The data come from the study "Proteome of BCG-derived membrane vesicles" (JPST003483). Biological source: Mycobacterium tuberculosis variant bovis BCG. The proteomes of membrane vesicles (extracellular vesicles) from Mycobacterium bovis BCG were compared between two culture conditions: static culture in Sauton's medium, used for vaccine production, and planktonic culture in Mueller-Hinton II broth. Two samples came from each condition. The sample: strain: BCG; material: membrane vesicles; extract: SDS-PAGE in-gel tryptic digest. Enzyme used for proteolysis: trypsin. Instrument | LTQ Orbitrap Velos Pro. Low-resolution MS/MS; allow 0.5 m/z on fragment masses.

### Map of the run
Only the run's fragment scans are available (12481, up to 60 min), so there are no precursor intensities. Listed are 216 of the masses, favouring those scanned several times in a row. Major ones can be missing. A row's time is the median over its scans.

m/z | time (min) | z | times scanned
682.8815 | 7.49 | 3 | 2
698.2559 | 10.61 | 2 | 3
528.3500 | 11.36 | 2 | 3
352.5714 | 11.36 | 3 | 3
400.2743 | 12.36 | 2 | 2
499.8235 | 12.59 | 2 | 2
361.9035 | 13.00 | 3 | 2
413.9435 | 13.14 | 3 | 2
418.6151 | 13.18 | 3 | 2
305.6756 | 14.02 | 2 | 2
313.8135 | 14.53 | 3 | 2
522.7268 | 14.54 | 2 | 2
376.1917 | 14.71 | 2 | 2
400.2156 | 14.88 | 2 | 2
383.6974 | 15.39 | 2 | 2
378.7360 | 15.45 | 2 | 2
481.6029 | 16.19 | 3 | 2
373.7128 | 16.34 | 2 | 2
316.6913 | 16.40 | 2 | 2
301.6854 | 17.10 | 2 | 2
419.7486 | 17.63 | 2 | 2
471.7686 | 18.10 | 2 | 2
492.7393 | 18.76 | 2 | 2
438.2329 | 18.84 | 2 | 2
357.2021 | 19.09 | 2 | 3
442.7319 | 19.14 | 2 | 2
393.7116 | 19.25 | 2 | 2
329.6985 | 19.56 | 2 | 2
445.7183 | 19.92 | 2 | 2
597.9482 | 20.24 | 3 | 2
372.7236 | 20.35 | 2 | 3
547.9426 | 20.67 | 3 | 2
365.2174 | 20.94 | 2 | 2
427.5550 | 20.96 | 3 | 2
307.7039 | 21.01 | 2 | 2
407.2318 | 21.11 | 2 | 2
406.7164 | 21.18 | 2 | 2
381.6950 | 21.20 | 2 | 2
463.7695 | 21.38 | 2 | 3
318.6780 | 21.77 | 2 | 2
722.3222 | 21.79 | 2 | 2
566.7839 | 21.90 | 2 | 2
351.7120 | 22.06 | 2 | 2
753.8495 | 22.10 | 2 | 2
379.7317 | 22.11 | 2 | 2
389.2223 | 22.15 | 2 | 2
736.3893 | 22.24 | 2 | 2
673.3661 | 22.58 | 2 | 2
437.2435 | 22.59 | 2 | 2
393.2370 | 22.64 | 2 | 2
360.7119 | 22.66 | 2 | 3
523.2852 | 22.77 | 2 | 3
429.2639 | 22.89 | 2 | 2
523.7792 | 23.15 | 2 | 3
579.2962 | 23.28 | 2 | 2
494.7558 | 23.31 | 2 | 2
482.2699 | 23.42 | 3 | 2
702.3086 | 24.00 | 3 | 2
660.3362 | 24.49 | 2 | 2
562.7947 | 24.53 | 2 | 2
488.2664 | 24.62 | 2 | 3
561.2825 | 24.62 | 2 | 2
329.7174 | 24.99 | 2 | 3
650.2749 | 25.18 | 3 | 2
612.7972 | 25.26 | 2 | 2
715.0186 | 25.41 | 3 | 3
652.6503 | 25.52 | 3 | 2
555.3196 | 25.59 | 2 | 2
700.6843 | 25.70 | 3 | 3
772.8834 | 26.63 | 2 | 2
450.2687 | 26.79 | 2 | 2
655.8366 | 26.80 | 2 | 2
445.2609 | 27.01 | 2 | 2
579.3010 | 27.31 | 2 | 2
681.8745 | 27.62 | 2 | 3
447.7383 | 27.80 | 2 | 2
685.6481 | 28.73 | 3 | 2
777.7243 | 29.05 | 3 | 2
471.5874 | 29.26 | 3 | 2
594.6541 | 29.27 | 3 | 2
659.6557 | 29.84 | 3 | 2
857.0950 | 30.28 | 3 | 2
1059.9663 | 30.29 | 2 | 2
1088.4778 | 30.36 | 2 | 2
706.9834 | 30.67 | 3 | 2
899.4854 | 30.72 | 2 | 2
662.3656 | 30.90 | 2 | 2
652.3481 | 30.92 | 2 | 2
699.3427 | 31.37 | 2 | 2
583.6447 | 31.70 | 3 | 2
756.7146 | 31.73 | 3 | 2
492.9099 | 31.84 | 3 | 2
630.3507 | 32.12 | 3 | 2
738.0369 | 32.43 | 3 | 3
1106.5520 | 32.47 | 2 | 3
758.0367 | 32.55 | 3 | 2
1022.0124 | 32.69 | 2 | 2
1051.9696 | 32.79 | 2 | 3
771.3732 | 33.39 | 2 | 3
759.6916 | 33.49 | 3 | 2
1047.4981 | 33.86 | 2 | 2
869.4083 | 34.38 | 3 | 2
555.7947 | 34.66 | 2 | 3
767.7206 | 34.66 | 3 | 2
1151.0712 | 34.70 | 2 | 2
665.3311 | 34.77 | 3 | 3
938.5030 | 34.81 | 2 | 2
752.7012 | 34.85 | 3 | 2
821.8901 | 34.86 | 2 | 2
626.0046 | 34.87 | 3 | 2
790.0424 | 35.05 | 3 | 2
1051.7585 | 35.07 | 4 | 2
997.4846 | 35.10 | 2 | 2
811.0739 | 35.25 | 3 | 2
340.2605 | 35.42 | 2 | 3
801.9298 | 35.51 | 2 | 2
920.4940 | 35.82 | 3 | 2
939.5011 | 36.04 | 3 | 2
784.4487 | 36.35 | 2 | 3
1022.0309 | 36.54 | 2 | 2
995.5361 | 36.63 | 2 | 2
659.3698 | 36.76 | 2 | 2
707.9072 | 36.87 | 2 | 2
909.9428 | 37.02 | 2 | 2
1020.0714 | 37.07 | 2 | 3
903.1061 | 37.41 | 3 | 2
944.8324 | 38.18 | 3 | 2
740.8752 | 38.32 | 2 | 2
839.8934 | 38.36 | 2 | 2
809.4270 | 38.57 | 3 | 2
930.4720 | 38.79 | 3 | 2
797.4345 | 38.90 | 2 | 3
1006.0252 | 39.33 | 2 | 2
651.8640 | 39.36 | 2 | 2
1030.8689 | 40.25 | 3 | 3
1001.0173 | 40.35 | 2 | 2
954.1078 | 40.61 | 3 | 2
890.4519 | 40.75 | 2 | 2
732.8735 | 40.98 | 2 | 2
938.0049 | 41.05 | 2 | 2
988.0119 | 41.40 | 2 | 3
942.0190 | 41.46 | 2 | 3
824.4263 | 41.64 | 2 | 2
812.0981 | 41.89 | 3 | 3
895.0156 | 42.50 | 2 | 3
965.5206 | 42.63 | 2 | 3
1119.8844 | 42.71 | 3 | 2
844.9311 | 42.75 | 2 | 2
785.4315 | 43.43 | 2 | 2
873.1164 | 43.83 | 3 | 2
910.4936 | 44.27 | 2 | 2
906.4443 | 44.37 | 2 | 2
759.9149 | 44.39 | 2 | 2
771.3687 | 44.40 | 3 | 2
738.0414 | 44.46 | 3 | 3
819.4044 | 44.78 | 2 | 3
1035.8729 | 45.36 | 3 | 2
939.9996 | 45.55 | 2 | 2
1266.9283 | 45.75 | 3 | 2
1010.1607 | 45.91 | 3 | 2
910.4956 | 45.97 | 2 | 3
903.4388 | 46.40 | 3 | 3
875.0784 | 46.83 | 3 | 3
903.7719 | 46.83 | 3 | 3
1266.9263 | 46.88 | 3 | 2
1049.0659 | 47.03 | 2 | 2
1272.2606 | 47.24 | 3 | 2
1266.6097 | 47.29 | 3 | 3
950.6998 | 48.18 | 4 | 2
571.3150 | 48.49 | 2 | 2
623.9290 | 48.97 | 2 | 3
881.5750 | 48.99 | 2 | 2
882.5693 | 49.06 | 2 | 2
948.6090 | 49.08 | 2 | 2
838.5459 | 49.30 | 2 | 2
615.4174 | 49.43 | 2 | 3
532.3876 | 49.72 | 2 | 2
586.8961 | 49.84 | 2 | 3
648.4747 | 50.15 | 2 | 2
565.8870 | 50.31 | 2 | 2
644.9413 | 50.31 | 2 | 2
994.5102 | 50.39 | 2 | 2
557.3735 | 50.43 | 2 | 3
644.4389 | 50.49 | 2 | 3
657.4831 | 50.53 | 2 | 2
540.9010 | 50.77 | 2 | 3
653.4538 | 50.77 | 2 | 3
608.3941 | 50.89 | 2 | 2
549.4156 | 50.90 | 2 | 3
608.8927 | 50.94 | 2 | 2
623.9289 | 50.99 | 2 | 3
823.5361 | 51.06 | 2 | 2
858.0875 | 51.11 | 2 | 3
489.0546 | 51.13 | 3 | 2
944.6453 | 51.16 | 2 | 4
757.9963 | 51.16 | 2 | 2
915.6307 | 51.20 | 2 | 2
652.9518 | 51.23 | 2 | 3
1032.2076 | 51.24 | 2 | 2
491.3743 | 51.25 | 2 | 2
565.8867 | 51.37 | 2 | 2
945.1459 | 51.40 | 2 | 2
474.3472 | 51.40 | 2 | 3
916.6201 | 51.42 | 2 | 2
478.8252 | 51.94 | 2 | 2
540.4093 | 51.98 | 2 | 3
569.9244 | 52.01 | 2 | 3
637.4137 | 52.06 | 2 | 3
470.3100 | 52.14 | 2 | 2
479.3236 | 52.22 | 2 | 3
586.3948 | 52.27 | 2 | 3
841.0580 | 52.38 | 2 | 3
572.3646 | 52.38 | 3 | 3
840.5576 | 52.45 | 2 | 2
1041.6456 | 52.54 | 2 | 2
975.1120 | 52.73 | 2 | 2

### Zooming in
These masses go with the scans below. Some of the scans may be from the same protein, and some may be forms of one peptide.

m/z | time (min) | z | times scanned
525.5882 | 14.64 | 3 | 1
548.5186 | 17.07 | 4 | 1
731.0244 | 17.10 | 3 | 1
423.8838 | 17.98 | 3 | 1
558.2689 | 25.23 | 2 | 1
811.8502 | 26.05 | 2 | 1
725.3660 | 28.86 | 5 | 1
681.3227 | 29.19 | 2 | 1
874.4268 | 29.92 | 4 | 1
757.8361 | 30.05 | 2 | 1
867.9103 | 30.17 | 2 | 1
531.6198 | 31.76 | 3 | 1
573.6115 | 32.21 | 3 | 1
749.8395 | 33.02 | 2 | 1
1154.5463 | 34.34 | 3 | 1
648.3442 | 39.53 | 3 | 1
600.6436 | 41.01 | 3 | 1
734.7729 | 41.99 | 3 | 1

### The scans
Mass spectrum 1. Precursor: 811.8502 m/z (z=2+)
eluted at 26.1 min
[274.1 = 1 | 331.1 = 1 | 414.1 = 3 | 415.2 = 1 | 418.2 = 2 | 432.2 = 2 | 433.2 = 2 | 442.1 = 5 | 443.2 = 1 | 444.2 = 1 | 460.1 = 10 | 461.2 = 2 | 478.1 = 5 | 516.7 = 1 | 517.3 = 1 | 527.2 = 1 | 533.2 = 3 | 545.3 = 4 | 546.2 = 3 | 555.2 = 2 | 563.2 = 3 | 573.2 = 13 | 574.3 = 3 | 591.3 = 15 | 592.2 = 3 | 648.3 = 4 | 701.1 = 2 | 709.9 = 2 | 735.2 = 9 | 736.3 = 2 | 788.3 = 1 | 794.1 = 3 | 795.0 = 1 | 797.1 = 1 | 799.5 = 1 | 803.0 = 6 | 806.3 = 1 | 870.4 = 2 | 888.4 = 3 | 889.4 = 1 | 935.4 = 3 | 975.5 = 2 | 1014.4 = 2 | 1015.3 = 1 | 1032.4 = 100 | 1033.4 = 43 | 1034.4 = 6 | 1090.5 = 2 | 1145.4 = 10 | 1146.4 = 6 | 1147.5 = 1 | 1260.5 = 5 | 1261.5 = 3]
Top candidate: FGSADLPEASDDNER
Certainty: very high, 99%
From: Phosphatidylserine decarboxylase proenzyme (psd, P9WHQ5)
Annotated peaks:
418.2 y3
460.1 b5-H2O
461.2 b5-H2O isotope
478.1 b5
533.2 y4
563.2 a6
573.2 b6-H2O
591.3 b6
592.2 b6 isotope
648.3 y5
709.9 y13^2
735.2 y6
736.3 y6 isotope
803.0 prec-H2O^2
870.4 b9-H2O
888.4 b9
889.4 b9 isotope
935.4 y8
975.5 b10
1014.4 y9-H2O
1032.4 y9
1033.4 y9 isotope
1090.5 b11
1145.4 y10
1146.4 y10 isotope
1260.5 y11
1261.5 y11 isotope

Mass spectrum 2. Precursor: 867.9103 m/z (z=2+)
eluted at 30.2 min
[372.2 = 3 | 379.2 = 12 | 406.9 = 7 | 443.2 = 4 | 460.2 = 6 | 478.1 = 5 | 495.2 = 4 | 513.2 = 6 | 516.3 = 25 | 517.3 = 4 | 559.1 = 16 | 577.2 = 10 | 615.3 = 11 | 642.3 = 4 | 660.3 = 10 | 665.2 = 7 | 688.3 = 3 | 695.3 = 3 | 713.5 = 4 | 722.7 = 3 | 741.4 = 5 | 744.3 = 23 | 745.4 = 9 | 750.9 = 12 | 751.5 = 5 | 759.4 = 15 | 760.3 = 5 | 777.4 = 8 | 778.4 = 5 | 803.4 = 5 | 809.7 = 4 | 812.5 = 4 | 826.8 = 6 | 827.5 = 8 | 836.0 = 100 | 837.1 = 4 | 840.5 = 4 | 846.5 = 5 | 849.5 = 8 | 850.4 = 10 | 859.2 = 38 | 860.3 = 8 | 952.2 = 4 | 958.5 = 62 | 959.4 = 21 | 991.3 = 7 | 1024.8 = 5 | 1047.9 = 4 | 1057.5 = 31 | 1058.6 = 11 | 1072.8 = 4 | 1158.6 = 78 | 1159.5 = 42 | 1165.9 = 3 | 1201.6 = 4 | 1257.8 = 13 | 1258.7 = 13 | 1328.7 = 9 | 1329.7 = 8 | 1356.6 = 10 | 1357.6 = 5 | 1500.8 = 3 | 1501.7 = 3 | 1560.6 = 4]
Top candidate: SM[Oxidation]GDAVTVVDEVHGFR
Certainty: very high, 99%
From: Dye-decolorizing peroxidase (dyp, I6Y4U9)
Annotated peaks:
379.2 y3
460.2 b5-H2O
478.1 b5
516.3 y4
517.3 y4 isotope
559.1 b6-H2O
577.2 b6
615.3 y5
660.3 b7-H2O
744.3 y6
745.4 y6 isotope
750.9 y14^2
759.4 b8-H2O
760.3 b8-H2O isotope
777.4 b8
778.4 b8 isotope
859.2 prec-H2O^2
958.5 y8
959.4 y8 isotope
1057.5 y9
1058.6 y9 isotope
1158.6 y10
1159.5 y10 isotope
1201.6 b12-H2O
1257.8 y11
1258.7 y11 isotope
1328.7 y12
1329.7 y12 isotope
1356.6 b13
1357.6 b13 isotope
1500.8 y14
1501.7 y14 isotope
1560.6 b15

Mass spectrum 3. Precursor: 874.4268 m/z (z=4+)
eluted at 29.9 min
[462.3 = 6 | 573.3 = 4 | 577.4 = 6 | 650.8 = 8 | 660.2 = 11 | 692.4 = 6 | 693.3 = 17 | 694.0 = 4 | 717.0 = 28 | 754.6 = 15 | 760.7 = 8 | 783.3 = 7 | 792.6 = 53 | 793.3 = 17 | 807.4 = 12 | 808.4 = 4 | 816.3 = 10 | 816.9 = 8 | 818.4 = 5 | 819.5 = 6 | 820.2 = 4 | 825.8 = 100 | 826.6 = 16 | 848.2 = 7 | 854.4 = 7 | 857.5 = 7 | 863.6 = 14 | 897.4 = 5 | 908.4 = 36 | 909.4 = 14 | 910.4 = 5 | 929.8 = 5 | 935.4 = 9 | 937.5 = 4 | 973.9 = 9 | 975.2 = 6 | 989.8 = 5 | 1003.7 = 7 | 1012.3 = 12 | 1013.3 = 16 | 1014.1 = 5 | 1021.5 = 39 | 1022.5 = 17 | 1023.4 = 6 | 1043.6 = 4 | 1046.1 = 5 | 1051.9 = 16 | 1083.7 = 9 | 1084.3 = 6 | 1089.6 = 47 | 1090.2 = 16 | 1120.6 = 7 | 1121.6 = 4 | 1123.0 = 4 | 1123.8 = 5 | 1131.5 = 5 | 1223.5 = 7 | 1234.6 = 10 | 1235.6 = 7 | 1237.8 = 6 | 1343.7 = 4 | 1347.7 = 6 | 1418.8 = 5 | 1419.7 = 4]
Top candidate: TKLDDIELDDNAKPANSHVALNVITDDDGTER
Certainty: very high, 99%
From: Dye-decolorizing peroxidase (dyp, I6Y4U9)
Annotated peaks:
462.3 y4
573.3 b5
577.4 y5
660.2 b18^3
692.4 y6
693.3 b19^3
717.0 b20^3
754.6 b21^3
792.6 b22^3
807.4 y7
808.4 y7 isotope
825.8 b23^3
908.4 y8
909.4 y8 isotope
935.4 b26^3
973.9 b27^3
989.8 b18^2
1012.3 y19^2 or b28^3
1021.5 y9
1022.5 y9 isotope
1043.6 b9
1051.9 y29^3
1089.6 y30^3
1120.6 y10
1121.6 y10 isotope
1234.6 y11
1235.6 y11 isotope
1237.8 b23^2
1343.7 b12
1347.7 y12
1418.8 y13
1419.7 y13 isotope

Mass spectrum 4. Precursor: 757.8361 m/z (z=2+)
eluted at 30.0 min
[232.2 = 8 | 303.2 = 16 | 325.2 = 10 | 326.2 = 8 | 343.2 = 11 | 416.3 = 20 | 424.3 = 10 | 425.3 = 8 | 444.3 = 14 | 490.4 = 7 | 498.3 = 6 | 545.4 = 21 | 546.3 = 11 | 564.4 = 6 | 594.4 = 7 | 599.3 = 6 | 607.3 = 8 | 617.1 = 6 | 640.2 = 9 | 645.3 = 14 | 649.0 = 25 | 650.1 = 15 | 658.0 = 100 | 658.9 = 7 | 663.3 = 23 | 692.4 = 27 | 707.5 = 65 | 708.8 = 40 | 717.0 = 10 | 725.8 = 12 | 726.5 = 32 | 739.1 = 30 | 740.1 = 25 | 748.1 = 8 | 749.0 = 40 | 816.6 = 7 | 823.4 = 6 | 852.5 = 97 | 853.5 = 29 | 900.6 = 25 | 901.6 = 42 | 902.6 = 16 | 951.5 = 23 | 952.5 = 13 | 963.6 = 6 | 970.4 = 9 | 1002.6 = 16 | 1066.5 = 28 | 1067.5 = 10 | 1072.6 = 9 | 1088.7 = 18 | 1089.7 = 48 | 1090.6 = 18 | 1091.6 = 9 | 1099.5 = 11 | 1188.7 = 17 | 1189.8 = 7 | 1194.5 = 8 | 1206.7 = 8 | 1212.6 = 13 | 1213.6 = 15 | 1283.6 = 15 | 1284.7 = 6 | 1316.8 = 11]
Top candidate: AETM[Oxidation]DVC[Carbamidomethyl]FELAGR
Certainty: very high, 99%
From: Dye-decolorizing peroxidase (dyp, I6Y4U9)
Annotated peaks:
232.2 y2
303.2 y3
416.3 y4
545.4 y5
564.4 b5
607.3 y10^2
645.3 b6-H2O
658.0 y11^2
663.3 b6
692.4 y6
749.0 prec-H2O^2
823.4 b7
852.5 y7
853.5 y7 isotope
951.5 y8
952.5 y8 isotope
970.4 b8
1066.5 y9
1067.5 y9 isotope
1099.5 b9
1194.5 b10-H2O
1212.6 b10
1213.6 y10
1283.6 b11
1284.7 b11 isotope

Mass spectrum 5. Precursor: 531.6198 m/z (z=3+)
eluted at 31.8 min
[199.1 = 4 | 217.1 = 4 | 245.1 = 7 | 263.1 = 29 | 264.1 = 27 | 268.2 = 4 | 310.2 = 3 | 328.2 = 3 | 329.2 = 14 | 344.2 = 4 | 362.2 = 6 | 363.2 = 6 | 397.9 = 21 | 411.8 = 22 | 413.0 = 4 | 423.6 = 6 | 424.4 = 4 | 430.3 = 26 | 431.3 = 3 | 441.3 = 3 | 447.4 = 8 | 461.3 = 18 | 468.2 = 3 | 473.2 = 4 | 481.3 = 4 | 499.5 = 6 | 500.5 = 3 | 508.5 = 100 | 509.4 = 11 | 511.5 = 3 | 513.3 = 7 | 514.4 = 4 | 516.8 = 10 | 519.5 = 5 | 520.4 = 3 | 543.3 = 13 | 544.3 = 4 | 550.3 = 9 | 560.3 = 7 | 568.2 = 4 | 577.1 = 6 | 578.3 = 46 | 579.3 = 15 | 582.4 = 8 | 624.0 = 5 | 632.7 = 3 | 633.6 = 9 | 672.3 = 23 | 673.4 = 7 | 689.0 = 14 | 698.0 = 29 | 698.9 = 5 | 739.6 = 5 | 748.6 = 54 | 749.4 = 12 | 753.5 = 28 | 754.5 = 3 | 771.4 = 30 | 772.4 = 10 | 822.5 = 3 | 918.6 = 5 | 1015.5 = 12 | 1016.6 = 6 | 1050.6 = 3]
Top candidate: PTELHPFVELTGPR
Certainty: very high, 99%
From: Dye-decolorizing peroxidase (dyp, I6Y4U9)
Annotated peaks:
199.1 b2
310.2 b3-H2O
328.2 b3
329.2 y3
411.8 b7^2
430.3 y4
431.3 y4 isotope
441.3 b4
461.3 b8^2
508.5 y9^2
516.8 b9-H2O^2
543.3 y5
544.3 y5 isotope
550.3 a5
560.3 b5-H2O
578.3 b5
579.3 b5 isotope
582.4 b10^2
633.6 y11^2
672.3 y6
673.4 y6 isotope
689.0 y12-H2O^2
698.0 y12^2
748.6 y13^2
771.4 y7
772.4 y7 isotope
822.5 b7
918.6 y8
1015.5 y9
1016.6 y9 isotope
1050.6 b9

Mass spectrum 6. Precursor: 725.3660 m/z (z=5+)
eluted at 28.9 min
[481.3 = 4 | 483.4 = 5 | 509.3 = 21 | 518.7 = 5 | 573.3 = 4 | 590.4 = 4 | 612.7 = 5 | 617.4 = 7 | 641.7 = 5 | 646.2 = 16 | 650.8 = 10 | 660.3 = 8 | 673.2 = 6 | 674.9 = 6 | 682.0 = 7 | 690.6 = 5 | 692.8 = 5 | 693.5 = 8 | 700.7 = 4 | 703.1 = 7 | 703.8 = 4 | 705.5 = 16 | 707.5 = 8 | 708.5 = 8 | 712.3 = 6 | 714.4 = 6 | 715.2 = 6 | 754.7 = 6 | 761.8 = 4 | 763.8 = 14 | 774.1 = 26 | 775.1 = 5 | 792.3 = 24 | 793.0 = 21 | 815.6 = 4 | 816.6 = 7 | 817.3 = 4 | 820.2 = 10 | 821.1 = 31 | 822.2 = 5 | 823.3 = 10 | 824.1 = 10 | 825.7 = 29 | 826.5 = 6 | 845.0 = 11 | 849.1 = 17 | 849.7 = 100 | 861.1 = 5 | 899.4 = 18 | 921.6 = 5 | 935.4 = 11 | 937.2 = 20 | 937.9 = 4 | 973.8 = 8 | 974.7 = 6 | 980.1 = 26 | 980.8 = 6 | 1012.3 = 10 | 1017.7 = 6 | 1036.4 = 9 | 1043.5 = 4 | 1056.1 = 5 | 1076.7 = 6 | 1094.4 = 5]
Against scan 3, the neutral mass is about 128.12 Da heavier. Recurring here: that scan's b9 and b23^3. Shifted by that mass: that scan's y4 to 590.4 (y5 here), y5 to 705.5 (y6 here), y7 to 935.4 (y8 here), y8 to 1036.4 (y9 here).
Top candidate: TKLDDIELDDNAKPANSHVALNVITDDDGTERK
Certainty: very high, 99%
From: Dye-decolorizing peroxidase (dyp, I6Y4U9)
Annotated peaks:
590.4 y5
705.5 y6
774.1 y14^2
823.3 y15^2
825.7 b23^3
899.4 y25^3
935.4 y8
937.2 y26^3
980.1 y27^3
1036.4 y9
1043.5 b9
1076.7 y20^2

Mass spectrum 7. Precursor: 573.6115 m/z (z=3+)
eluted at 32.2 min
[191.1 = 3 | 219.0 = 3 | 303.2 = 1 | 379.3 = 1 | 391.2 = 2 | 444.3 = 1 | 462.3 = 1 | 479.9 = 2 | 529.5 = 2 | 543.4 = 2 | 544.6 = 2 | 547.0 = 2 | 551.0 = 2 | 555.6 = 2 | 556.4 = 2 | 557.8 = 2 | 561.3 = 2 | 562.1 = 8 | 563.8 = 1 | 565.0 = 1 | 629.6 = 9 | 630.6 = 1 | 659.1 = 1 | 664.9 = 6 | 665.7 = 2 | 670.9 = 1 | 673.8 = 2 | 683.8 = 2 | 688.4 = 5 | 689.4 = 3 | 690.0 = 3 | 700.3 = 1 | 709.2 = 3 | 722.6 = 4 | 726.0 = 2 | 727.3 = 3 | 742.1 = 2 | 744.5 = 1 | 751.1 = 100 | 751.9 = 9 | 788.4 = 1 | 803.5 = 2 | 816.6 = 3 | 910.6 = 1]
Top candidate: SMGDAVTVVDEVHGFR
Certainty: very high, 99%
From: Dye-decolorizing peroxidase (dyp, I6Y4U9)
Annotated peaks:
191.1 a2
219.0 b2
561.3 b6
629.6 y11^2
664.9 y12^2
722.6 y13^2
727.3 y6-NH3
751.1 y14^2
816.6 y15^2

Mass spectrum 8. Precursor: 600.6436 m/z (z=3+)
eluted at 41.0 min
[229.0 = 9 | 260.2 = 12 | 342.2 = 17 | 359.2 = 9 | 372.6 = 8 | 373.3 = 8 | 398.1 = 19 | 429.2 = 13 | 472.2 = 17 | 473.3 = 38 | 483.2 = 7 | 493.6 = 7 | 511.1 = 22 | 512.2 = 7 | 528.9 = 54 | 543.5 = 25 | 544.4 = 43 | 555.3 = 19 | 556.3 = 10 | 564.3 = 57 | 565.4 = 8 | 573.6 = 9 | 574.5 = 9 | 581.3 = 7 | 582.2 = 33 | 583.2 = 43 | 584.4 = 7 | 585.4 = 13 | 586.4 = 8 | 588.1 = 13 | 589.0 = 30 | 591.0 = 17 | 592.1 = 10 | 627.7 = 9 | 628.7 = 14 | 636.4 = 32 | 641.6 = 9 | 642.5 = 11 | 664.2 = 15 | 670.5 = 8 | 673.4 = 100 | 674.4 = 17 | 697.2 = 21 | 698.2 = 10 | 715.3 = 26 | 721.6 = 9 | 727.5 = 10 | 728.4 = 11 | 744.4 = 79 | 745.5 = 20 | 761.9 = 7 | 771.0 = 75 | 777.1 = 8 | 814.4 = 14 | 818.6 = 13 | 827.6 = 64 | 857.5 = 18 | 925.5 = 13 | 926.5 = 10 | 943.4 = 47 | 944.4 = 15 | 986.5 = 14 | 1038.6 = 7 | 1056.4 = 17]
Top candidate: EGNDLWVELAEANVLK
Certainty: very high, 99%
From: ATP synthase subunit beta (atpD, P9WPU5)
Annotated peaks:
260.2 y2
359.2 y3
398.1 b4-H2O
429.2 y8^2
472.2 b8^2
473.3 y4
493.6 y9^2
528.9 b9^2
543.5 y10^2
544.4 y5
555.3 b10-H2O^2
564.3 b10^2
628.7 b11^2
636.4 y11^2
664.2 b12^2
673.4 y6
674.4 y6 isotope
697.2 b6-H2O
715.3 b6
721.6 b13^2
744.4 y7
745.5 y7 isotope
761.9 b14-H2O^2
771.0 b14^2
814.4 b7
827.6 b15^2
857.5 y8
943.4 b8
944.4 b8 isotope
986.5 y9
1038.6 b9-H2O
1056.4 b9

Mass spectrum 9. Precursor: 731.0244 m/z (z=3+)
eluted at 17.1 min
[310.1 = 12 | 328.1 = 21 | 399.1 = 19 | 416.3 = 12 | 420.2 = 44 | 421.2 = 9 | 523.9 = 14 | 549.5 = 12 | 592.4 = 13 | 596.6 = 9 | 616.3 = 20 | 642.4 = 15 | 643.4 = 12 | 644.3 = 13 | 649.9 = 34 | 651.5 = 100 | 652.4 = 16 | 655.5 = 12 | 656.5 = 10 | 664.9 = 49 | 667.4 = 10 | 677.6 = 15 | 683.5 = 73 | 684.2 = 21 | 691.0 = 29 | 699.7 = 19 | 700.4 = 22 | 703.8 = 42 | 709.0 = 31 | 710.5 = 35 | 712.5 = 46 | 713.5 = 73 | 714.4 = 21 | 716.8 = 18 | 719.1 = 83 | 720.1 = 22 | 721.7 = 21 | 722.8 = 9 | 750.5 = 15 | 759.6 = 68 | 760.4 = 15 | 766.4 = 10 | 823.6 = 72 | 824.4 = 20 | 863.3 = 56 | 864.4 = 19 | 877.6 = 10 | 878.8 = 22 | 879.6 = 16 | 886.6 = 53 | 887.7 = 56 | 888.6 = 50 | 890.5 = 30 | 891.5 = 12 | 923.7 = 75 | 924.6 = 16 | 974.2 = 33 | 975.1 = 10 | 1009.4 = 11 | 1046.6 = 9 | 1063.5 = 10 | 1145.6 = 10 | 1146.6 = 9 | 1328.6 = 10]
Top candidate: [Acetyl]-TTTAEKTDRPGKPGSSDTSGR
Certainty: very high, 99%
From: ATP synthase subunit beta (atpD, P9WPU5)
Annotated peaks:
328.1 b3-H2O
399.1 b4-H2O
420.2 y4
421.2 y4 isotope
549.5 y16^3
642.4 y13-H2O^2
649.9 y19^3
651.5 y13^2
664.9 b12^2
683.5 y20^3
709.0 y14^2
713.5 b13^2
750.5 y15-H2O^2
759.6 y15^2
766.4 y8
823.6 y16^2
863.3 y9
864.4 y9 isotope
886.6 b17^2
887.7 y17^2
890.5 b8
891.5 b8 isotope
923.7 y18^2
974.2 y19^2
1009.4 b20^2
1046.6 b9
1145.6 y12
1146.6 y12 isotope
1328.6 b12

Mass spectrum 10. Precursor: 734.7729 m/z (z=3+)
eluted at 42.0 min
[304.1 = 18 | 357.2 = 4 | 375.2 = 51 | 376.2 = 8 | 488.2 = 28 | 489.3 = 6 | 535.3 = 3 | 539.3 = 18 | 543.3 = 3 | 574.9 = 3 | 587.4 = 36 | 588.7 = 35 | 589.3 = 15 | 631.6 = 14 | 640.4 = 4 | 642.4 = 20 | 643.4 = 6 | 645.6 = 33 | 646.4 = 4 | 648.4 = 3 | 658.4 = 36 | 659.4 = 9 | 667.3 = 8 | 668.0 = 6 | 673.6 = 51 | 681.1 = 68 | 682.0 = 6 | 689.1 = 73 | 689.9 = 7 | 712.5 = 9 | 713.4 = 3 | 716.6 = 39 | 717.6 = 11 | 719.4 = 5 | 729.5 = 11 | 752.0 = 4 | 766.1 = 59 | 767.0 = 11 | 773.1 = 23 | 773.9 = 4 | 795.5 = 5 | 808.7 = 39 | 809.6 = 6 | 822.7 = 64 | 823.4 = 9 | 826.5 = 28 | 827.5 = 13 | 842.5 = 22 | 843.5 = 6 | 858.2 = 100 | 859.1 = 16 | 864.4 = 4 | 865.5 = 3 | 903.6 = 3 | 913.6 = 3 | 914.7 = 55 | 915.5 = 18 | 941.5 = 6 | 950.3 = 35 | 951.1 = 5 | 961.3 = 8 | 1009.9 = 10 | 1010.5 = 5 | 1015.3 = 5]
Top candidate: IAPPPPPGVPPQLVLAAVLAER
Certainty: very high, 99%
From: Membrane protein (ERS007679_02393, A0A655IDI5)
Annotated peaks:
304.1 y2
357.2 y3-H2O
375.2 y3
376.2 y3 isotope
488.2 y4
489.3 y4 isotope
574.9 b12^2
587.4 y5
631.6 b13^2 or y12-H2O^2
642.4 a7
658.4 y6
659.4 y6 isotope
681.1 b14^2
689.1 y13^2
712.5 y7-NH3
713.4 y7-NH3 isotope
729.5 y7
773.1 b16^2
808.7 b17^2
826.5 b9
827.5 b9 isotope
842.5 y8
843.5 y8 isotope
858.2 b18^2
914.7 b19^2
941.5 y9
950.3 b20^2
961.3 y19^2
1009.9 y20^2

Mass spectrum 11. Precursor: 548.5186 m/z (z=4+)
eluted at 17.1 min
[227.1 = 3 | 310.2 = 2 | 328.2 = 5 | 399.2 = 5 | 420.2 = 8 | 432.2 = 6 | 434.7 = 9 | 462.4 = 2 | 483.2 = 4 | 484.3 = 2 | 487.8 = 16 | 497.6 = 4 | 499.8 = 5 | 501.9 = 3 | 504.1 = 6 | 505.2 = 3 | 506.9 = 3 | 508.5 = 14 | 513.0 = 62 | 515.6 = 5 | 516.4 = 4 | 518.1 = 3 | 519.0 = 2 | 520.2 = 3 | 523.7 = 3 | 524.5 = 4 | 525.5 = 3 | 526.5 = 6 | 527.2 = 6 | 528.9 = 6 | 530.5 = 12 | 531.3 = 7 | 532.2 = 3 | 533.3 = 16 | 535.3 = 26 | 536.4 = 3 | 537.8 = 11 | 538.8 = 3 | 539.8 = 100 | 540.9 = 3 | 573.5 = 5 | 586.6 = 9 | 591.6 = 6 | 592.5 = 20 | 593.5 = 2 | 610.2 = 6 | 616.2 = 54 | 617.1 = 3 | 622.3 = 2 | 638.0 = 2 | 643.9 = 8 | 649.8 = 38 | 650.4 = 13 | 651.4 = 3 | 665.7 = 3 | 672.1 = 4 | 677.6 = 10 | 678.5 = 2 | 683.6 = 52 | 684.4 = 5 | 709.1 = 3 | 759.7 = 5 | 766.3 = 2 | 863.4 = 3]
The same neutral mass as scan 9, at another charge and at about the same time. Recurring here: that scan's y4, y8, y9, y19^3 and y20^3.
Top candidate: [Acetyl]-TTTAEKTDRPGKPGSSDTSGR
Certainty: very high, 99%
From: ATP synthase subunit beta (atpD, P9WPU5)
Annotated peaks:
227.1 b2-H2O
328.2 b3-H2O
399.2 b4-H2O
420.2 y4
434.7 y13^3
535.3 y5
536.4 y5 isotope
573.5 y12^2
592.5 y17^3 or b11-NH3^2
616.2 y18^3
622.3 y6
643.9 y19-H2O^3
649.8 y19^3
677.6 y20-H2O^3
683.6 y20^3
766.3 y8
863.4 y9

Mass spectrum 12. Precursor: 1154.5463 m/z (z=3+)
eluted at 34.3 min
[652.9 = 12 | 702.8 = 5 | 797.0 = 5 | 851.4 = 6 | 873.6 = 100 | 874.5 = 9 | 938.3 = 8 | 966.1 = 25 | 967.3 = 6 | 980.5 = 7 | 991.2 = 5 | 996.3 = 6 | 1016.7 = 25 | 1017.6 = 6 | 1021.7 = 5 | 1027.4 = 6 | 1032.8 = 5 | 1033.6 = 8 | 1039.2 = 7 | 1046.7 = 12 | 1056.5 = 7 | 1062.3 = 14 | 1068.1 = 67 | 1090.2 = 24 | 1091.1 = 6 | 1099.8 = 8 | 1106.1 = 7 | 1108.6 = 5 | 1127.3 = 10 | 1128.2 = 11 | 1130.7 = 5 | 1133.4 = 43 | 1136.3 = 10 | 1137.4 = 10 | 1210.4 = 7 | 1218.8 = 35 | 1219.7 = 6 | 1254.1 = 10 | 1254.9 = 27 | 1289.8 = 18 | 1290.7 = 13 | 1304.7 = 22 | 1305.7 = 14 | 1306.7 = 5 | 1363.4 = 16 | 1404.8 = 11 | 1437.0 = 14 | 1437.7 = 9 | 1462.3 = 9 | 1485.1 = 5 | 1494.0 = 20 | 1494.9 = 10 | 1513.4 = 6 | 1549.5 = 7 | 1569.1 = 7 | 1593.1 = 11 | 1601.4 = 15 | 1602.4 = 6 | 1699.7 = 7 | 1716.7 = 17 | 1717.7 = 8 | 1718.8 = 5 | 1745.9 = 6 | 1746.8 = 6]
Top candidate: FLSQNM[Oxidation]M[Oxidation]AAEQFTGQPGSTVPVKETIEAFDR
Certainty: very high, 99%
From: ATP synthase subunit beta (atpD, P9WPU5)
Annotated peaks:
652.9 y11^2
851.4 y7
873.6 y16^2
966.1 y18^2
980.5 y8
996.3 y27^3
1016.7 y19^2
1068.1 y29^3
1090.2 y20^2
1108.6 y9
1128.2 b21^2
1137.4 b10-H2O
1218.8 y22^2
1254.1 y23^2
1289.8 y24^2
1304.7 y11
1305.7 y11 isotope
1363.4 y25^2
1437.0 y26^2
1494.0 y27^2
1513.4 b28^2
1601.4 y29^2
1716.7 b15
1717.7 b15 isotope
1745.9 y16
1746.8 y16 isotope

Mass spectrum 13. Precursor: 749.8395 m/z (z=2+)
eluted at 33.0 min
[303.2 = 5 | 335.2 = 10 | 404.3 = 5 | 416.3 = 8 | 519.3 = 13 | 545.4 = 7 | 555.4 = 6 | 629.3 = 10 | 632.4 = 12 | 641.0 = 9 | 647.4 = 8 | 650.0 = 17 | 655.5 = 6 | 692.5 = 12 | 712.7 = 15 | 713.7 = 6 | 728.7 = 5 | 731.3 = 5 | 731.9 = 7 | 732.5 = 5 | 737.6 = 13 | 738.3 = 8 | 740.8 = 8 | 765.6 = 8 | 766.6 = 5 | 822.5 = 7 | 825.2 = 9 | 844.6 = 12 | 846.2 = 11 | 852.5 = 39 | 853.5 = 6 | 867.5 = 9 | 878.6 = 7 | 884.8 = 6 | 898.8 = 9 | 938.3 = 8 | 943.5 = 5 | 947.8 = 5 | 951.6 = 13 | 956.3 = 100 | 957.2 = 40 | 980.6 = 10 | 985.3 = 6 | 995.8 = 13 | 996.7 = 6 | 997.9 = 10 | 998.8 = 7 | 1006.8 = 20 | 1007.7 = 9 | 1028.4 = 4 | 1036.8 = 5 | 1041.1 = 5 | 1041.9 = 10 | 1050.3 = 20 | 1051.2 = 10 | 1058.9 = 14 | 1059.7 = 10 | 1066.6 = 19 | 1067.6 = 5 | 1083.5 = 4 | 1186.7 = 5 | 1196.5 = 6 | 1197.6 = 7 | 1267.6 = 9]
Compared with scan 4, this peptide measures about 15.99 Da lighter. Shared peaks include scan 4's y3, y4, y5, y6, y7, y8 and y9. Shifted by that mass: scan 4's b6 to 647.4, b9 to 1083.5, b10 to 1196.5, b11 to 1267.6, y10 to 1197.6.
Top candidate: AETMDVC[Carbamidomethyl]FELAGR
Certainty: very high, 99%
From: Dye-decolorizing peroxidase (dyp, I6Y4U9)
Annotated peaks:
303.2 y3
416.3 y4
545.4 y5
629.3 b6-H2O
641.0 y11-H2O^2
647.4 b6
650.0 y11^2
692.5 y6
740.8 prec-H2O^2
852.5 y7
853.5 y7 isotope
951.6 y8
1066.6 y9
1067.6 y9 isotope
1083.5 b9
1196.5 b10
1197.6 y10
1267.6 b11

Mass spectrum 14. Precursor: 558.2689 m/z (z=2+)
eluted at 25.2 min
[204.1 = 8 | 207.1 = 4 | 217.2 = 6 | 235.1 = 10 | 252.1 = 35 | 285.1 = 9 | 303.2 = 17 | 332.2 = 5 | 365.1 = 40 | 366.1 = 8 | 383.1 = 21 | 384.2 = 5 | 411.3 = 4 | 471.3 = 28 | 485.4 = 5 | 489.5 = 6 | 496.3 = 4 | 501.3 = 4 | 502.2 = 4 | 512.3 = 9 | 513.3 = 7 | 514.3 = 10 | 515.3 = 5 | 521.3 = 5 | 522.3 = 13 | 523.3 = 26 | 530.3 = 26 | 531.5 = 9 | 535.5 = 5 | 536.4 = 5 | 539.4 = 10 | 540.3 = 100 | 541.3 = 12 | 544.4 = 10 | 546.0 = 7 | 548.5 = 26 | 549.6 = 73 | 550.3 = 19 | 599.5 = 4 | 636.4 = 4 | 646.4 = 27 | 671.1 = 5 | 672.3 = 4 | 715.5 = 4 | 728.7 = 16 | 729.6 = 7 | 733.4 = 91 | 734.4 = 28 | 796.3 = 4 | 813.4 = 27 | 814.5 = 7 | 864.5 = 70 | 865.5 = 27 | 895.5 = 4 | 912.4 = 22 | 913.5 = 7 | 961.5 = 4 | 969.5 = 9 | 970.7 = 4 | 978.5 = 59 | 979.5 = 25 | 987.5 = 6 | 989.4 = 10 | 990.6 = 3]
Top candidate: HNMPFGEVGK
Certainty: very high, 99%
From: Dye-decolorizing peroxidase (dyp, I6Y4U9)
Annotated peaks:
204.1 y2
235.1 b2-NH3
252.1 b2
285.1 y3-H2O
303.2 y3
365.1 b3-H2O
383.1 b3
384.2 b3 isotope
471.3 y5-H2O
549.6 prec-H2O^2
636.4 y6
733.4 y7
734.4 y7 isotope
796.3 b7-NH3
813.4 b7
814.5 b7 isotope
864.5 y8
865.5 y8 isotope
895.5 b8-NH3
912.4 b8
913.5 b8 isotope
961.5 y9-NH3
969.5 b9
970.7 b9 isotope
978.5 y9
979.5 y9 isotope

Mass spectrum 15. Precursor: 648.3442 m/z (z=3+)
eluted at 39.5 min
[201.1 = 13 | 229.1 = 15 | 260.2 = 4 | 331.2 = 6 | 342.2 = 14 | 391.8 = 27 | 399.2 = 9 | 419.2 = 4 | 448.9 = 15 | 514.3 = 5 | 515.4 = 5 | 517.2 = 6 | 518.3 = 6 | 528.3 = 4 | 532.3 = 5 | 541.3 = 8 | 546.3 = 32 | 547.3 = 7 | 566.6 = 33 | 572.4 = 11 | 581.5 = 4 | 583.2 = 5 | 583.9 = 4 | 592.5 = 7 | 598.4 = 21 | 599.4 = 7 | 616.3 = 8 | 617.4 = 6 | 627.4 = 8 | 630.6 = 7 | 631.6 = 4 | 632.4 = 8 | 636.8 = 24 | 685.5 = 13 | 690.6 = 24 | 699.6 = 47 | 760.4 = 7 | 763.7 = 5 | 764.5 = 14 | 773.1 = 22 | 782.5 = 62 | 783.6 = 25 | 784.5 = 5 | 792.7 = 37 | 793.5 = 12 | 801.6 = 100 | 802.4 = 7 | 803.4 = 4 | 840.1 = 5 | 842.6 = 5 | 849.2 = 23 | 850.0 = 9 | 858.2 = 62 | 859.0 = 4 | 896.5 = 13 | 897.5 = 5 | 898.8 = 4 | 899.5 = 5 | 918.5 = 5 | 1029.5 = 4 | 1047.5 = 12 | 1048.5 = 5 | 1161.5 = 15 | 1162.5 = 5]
Top candidate: DLLGFVDGTENPSGPIAIK
Certainty: very high, 99%
From: Dye-decolorizing peroxidase (dyp, I6Y4U9)
Annotated peaks:
201.1 a2
229.1 b2
260.2 y2
331.2 y3
342.2 b3
391.8 y8^2
399.2 b4
448.9 y9^2
518.3 a5
528.3 b5-H2O
541.3 y5
546.3 b5
547.3 b5 isotope
572.4 b11-H2O^2
592.5 y12^2
598.4 y6
599.4 y6 isotope
627.4 b6-H2O
685.5 y7
690.6 y14-H2O^2
699.6 y14^2
760.4 b7
764.5 y8-H2O or y15-NH3^2
773.1 y15^2
782.5 y8
783.6 y8 isotope
801.6 y16^2
858.2 y17^2
896.5 y9
897.5 y9 isotope
918.5 b9
1029.5 b10-H2O
1047.5 b10
1048.5 b10 isotope
1161.5 b11
1162.5 b11 isotope

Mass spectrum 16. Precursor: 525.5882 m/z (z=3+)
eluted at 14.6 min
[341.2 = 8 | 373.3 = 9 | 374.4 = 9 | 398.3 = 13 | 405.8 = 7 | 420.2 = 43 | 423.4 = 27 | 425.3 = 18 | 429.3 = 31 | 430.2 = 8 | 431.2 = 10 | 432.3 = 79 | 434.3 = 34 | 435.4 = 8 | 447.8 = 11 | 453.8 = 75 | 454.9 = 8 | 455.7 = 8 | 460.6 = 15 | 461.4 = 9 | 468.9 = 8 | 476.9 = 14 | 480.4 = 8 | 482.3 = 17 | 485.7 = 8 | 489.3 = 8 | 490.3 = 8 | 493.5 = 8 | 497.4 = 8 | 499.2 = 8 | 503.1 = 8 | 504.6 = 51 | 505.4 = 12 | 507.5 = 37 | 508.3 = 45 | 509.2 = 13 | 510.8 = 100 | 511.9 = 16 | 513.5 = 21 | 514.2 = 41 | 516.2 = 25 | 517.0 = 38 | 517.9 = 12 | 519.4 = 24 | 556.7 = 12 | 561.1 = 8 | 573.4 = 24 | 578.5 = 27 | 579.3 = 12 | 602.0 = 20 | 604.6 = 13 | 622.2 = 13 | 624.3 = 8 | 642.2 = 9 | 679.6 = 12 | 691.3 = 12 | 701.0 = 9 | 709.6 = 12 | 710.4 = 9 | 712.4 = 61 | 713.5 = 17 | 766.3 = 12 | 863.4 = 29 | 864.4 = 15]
Top candidate: [Carbamidomethyl]-TDRPGKPGSSDTSGR
Certainty: low, 45%
Other candidates: TDRPGK[Carbamidomethyl]PGSSDTSGR, very low, 20%; TD[Carbamidomethyl]RPGKPGSSDTSGR, very low, 5%; other, very low, 30%
The site of the modification is ambiguous.
From: ATP synthase subunit beta (atpD, P9WPU5), if the peptide is right
Annotated peaks (top candidate):
420.2 y4
432.3 y9^2
499.2 a4
573.4 y12^2
578.5 b11^2
622.2 y6
701.0 b14^2
712.4 b6
713.5 b6 isotope
766.3 y8
863.4 y9
864.4 y9 isotope

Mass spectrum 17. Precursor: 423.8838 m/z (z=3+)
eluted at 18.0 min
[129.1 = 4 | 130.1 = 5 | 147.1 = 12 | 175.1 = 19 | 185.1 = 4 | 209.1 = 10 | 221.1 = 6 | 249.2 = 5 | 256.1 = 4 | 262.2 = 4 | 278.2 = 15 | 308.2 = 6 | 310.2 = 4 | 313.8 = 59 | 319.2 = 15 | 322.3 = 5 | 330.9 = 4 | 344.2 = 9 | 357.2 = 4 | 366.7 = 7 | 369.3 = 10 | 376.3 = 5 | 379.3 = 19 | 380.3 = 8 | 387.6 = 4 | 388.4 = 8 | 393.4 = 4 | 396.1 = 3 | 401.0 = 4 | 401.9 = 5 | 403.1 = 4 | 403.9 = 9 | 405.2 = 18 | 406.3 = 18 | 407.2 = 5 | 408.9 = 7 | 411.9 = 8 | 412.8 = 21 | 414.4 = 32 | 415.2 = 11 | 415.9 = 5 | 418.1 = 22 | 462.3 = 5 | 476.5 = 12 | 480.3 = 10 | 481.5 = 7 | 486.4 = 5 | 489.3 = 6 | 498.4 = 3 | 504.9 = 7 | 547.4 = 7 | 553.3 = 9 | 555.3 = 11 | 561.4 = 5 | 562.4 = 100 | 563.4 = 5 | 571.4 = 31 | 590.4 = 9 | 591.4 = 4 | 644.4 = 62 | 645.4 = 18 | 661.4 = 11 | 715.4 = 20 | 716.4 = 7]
Top candidate: RIVC[Carbamidomethyl]DAHVGDK
Certainty: very high, 99%
From: Phosphatidylserine decarboxylase proenzyme (psd, P9WHQ5)
Annotated peaks:
130.1 y1-NH3
147.1 y1
262.2 y2
278.2 y5^2
313.8 y6^2
319.2 y3
369.3 b3
476.5 b8^2
504.9 b9^2
553.3 b10-H2O^2
555.3 y5
562.4 b10^2
644.4 b5
645.4 b5 isotope
715.4 b6
716.4 b6 isotope

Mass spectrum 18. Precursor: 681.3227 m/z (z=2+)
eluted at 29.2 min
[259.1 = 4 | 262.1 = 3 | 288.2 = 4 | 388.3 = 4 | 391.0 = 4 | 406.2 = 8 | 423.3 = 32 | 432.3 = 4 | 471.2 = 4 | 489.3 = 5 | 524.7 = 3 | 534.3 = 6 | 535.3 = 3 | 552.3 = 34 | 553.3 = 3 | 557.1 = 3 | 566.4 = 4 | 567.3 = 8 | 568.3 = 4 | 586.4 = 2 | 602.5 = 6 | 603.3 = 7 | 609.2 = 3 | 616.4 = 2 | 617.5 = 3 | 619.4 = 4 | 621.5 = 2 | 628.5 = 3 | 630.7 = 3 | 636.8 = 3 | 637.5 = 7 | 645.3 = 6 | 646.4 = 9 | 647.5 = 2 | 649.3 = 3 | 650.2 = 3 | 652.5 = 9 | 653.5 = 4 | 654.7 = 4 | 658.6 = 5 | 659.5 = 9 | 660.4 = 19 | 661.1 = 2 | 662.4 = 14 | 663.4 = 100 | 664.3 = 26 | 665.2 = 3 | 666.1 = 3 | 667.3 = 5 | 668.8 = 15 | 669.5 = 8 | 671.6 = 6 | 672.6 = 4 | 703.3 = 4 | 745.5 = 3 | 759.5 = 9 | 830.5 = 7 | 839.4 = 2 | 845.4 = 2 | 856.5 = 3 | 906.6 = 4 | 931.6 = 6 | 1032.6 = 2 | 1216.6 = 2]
Top candidate: no reliable match

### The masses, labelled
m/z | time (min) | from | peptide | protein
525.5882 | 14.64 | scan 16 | [Carbamidomethyl]-TDRPGKPGSSDTSGR (only a guess) | atpD, if the peptide is right
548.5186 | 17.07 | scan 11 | [Acetyl]-TTTAEKTDRPGKPGSSDTSGR | atpD
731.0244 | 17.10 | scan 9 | [Acetyl]-TTTAEKTDRPGKPGSSDTSGR | atpD
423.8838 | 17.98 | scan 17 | RIVC[Carbamidomethyl]DAHVGDK | psd
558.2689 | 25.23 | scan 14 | HNMPFGEVGK | dyp
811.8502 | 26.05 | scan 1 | FGSADLPEASDDNER | psd
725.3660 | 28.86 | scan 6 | TKLDDIELDDNAKPANSHVALNVITDDDGTERK | dyp
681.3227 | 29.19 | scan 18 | unknown | -
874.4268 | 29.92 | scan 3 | TKLDDIELDDNAKPANSHVALNVITDDDGTER | dyp
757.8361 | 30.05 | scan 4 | AETM[Oxidation]DVC[Carbamidomethyl]FELAGR | dyp
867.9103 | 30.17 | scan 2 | SM[Oxidation]GDAVTVVDEVHGFR | dyp
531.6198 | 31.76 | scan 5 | PTELHPFVELTGPR | dyp
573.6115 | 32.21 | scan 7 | SMGDAVTVVDEVHGFR | dyp
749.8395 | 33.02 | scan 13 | AETMDVC[Carbamidomethyl]FELAGR | dyp
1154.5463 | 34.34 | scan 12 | FLSQNM[Oxidation]M[Oxidation]AAEQFTGQPGSTVPVKETIEAFDR | atpD
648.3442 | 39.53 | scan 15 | DLLGFVDGTENPSGPIAIK | dyp
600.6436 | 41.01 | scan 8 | EGNDLWVELAEANVLK | atpD
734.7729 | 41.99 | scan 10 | IAPPPPPGVPPQLVLAAVLAER | Membrane protein (A0A655IDI5)

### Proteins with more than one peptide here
- Scans 1 and 17: 2 peptides of Phosphatidylserine decarboxylase proenzyme (psd, P9WHQ5). These scans cover residues 137-151 and 176-186 of its 231 residues.
- Scans 2, 3, 4, 5, 6, 7, 13, 14 and 15: 7 peptides of Dye-decolorizing peroxidase (dyp, I6Y4U9). These scans cover residues 77-90, 106-118, 122-137, 143-161, 205-237 and 241-250 of its 335 residues.
- Scans 8, 9, 11 and 12: 3 peptides of ATP synthase subunit beta (atpD, P9WPU5). These scans cover residues 2-22, 207-222 and 422-452 of its 486 residues. Scan 16 may belong here too.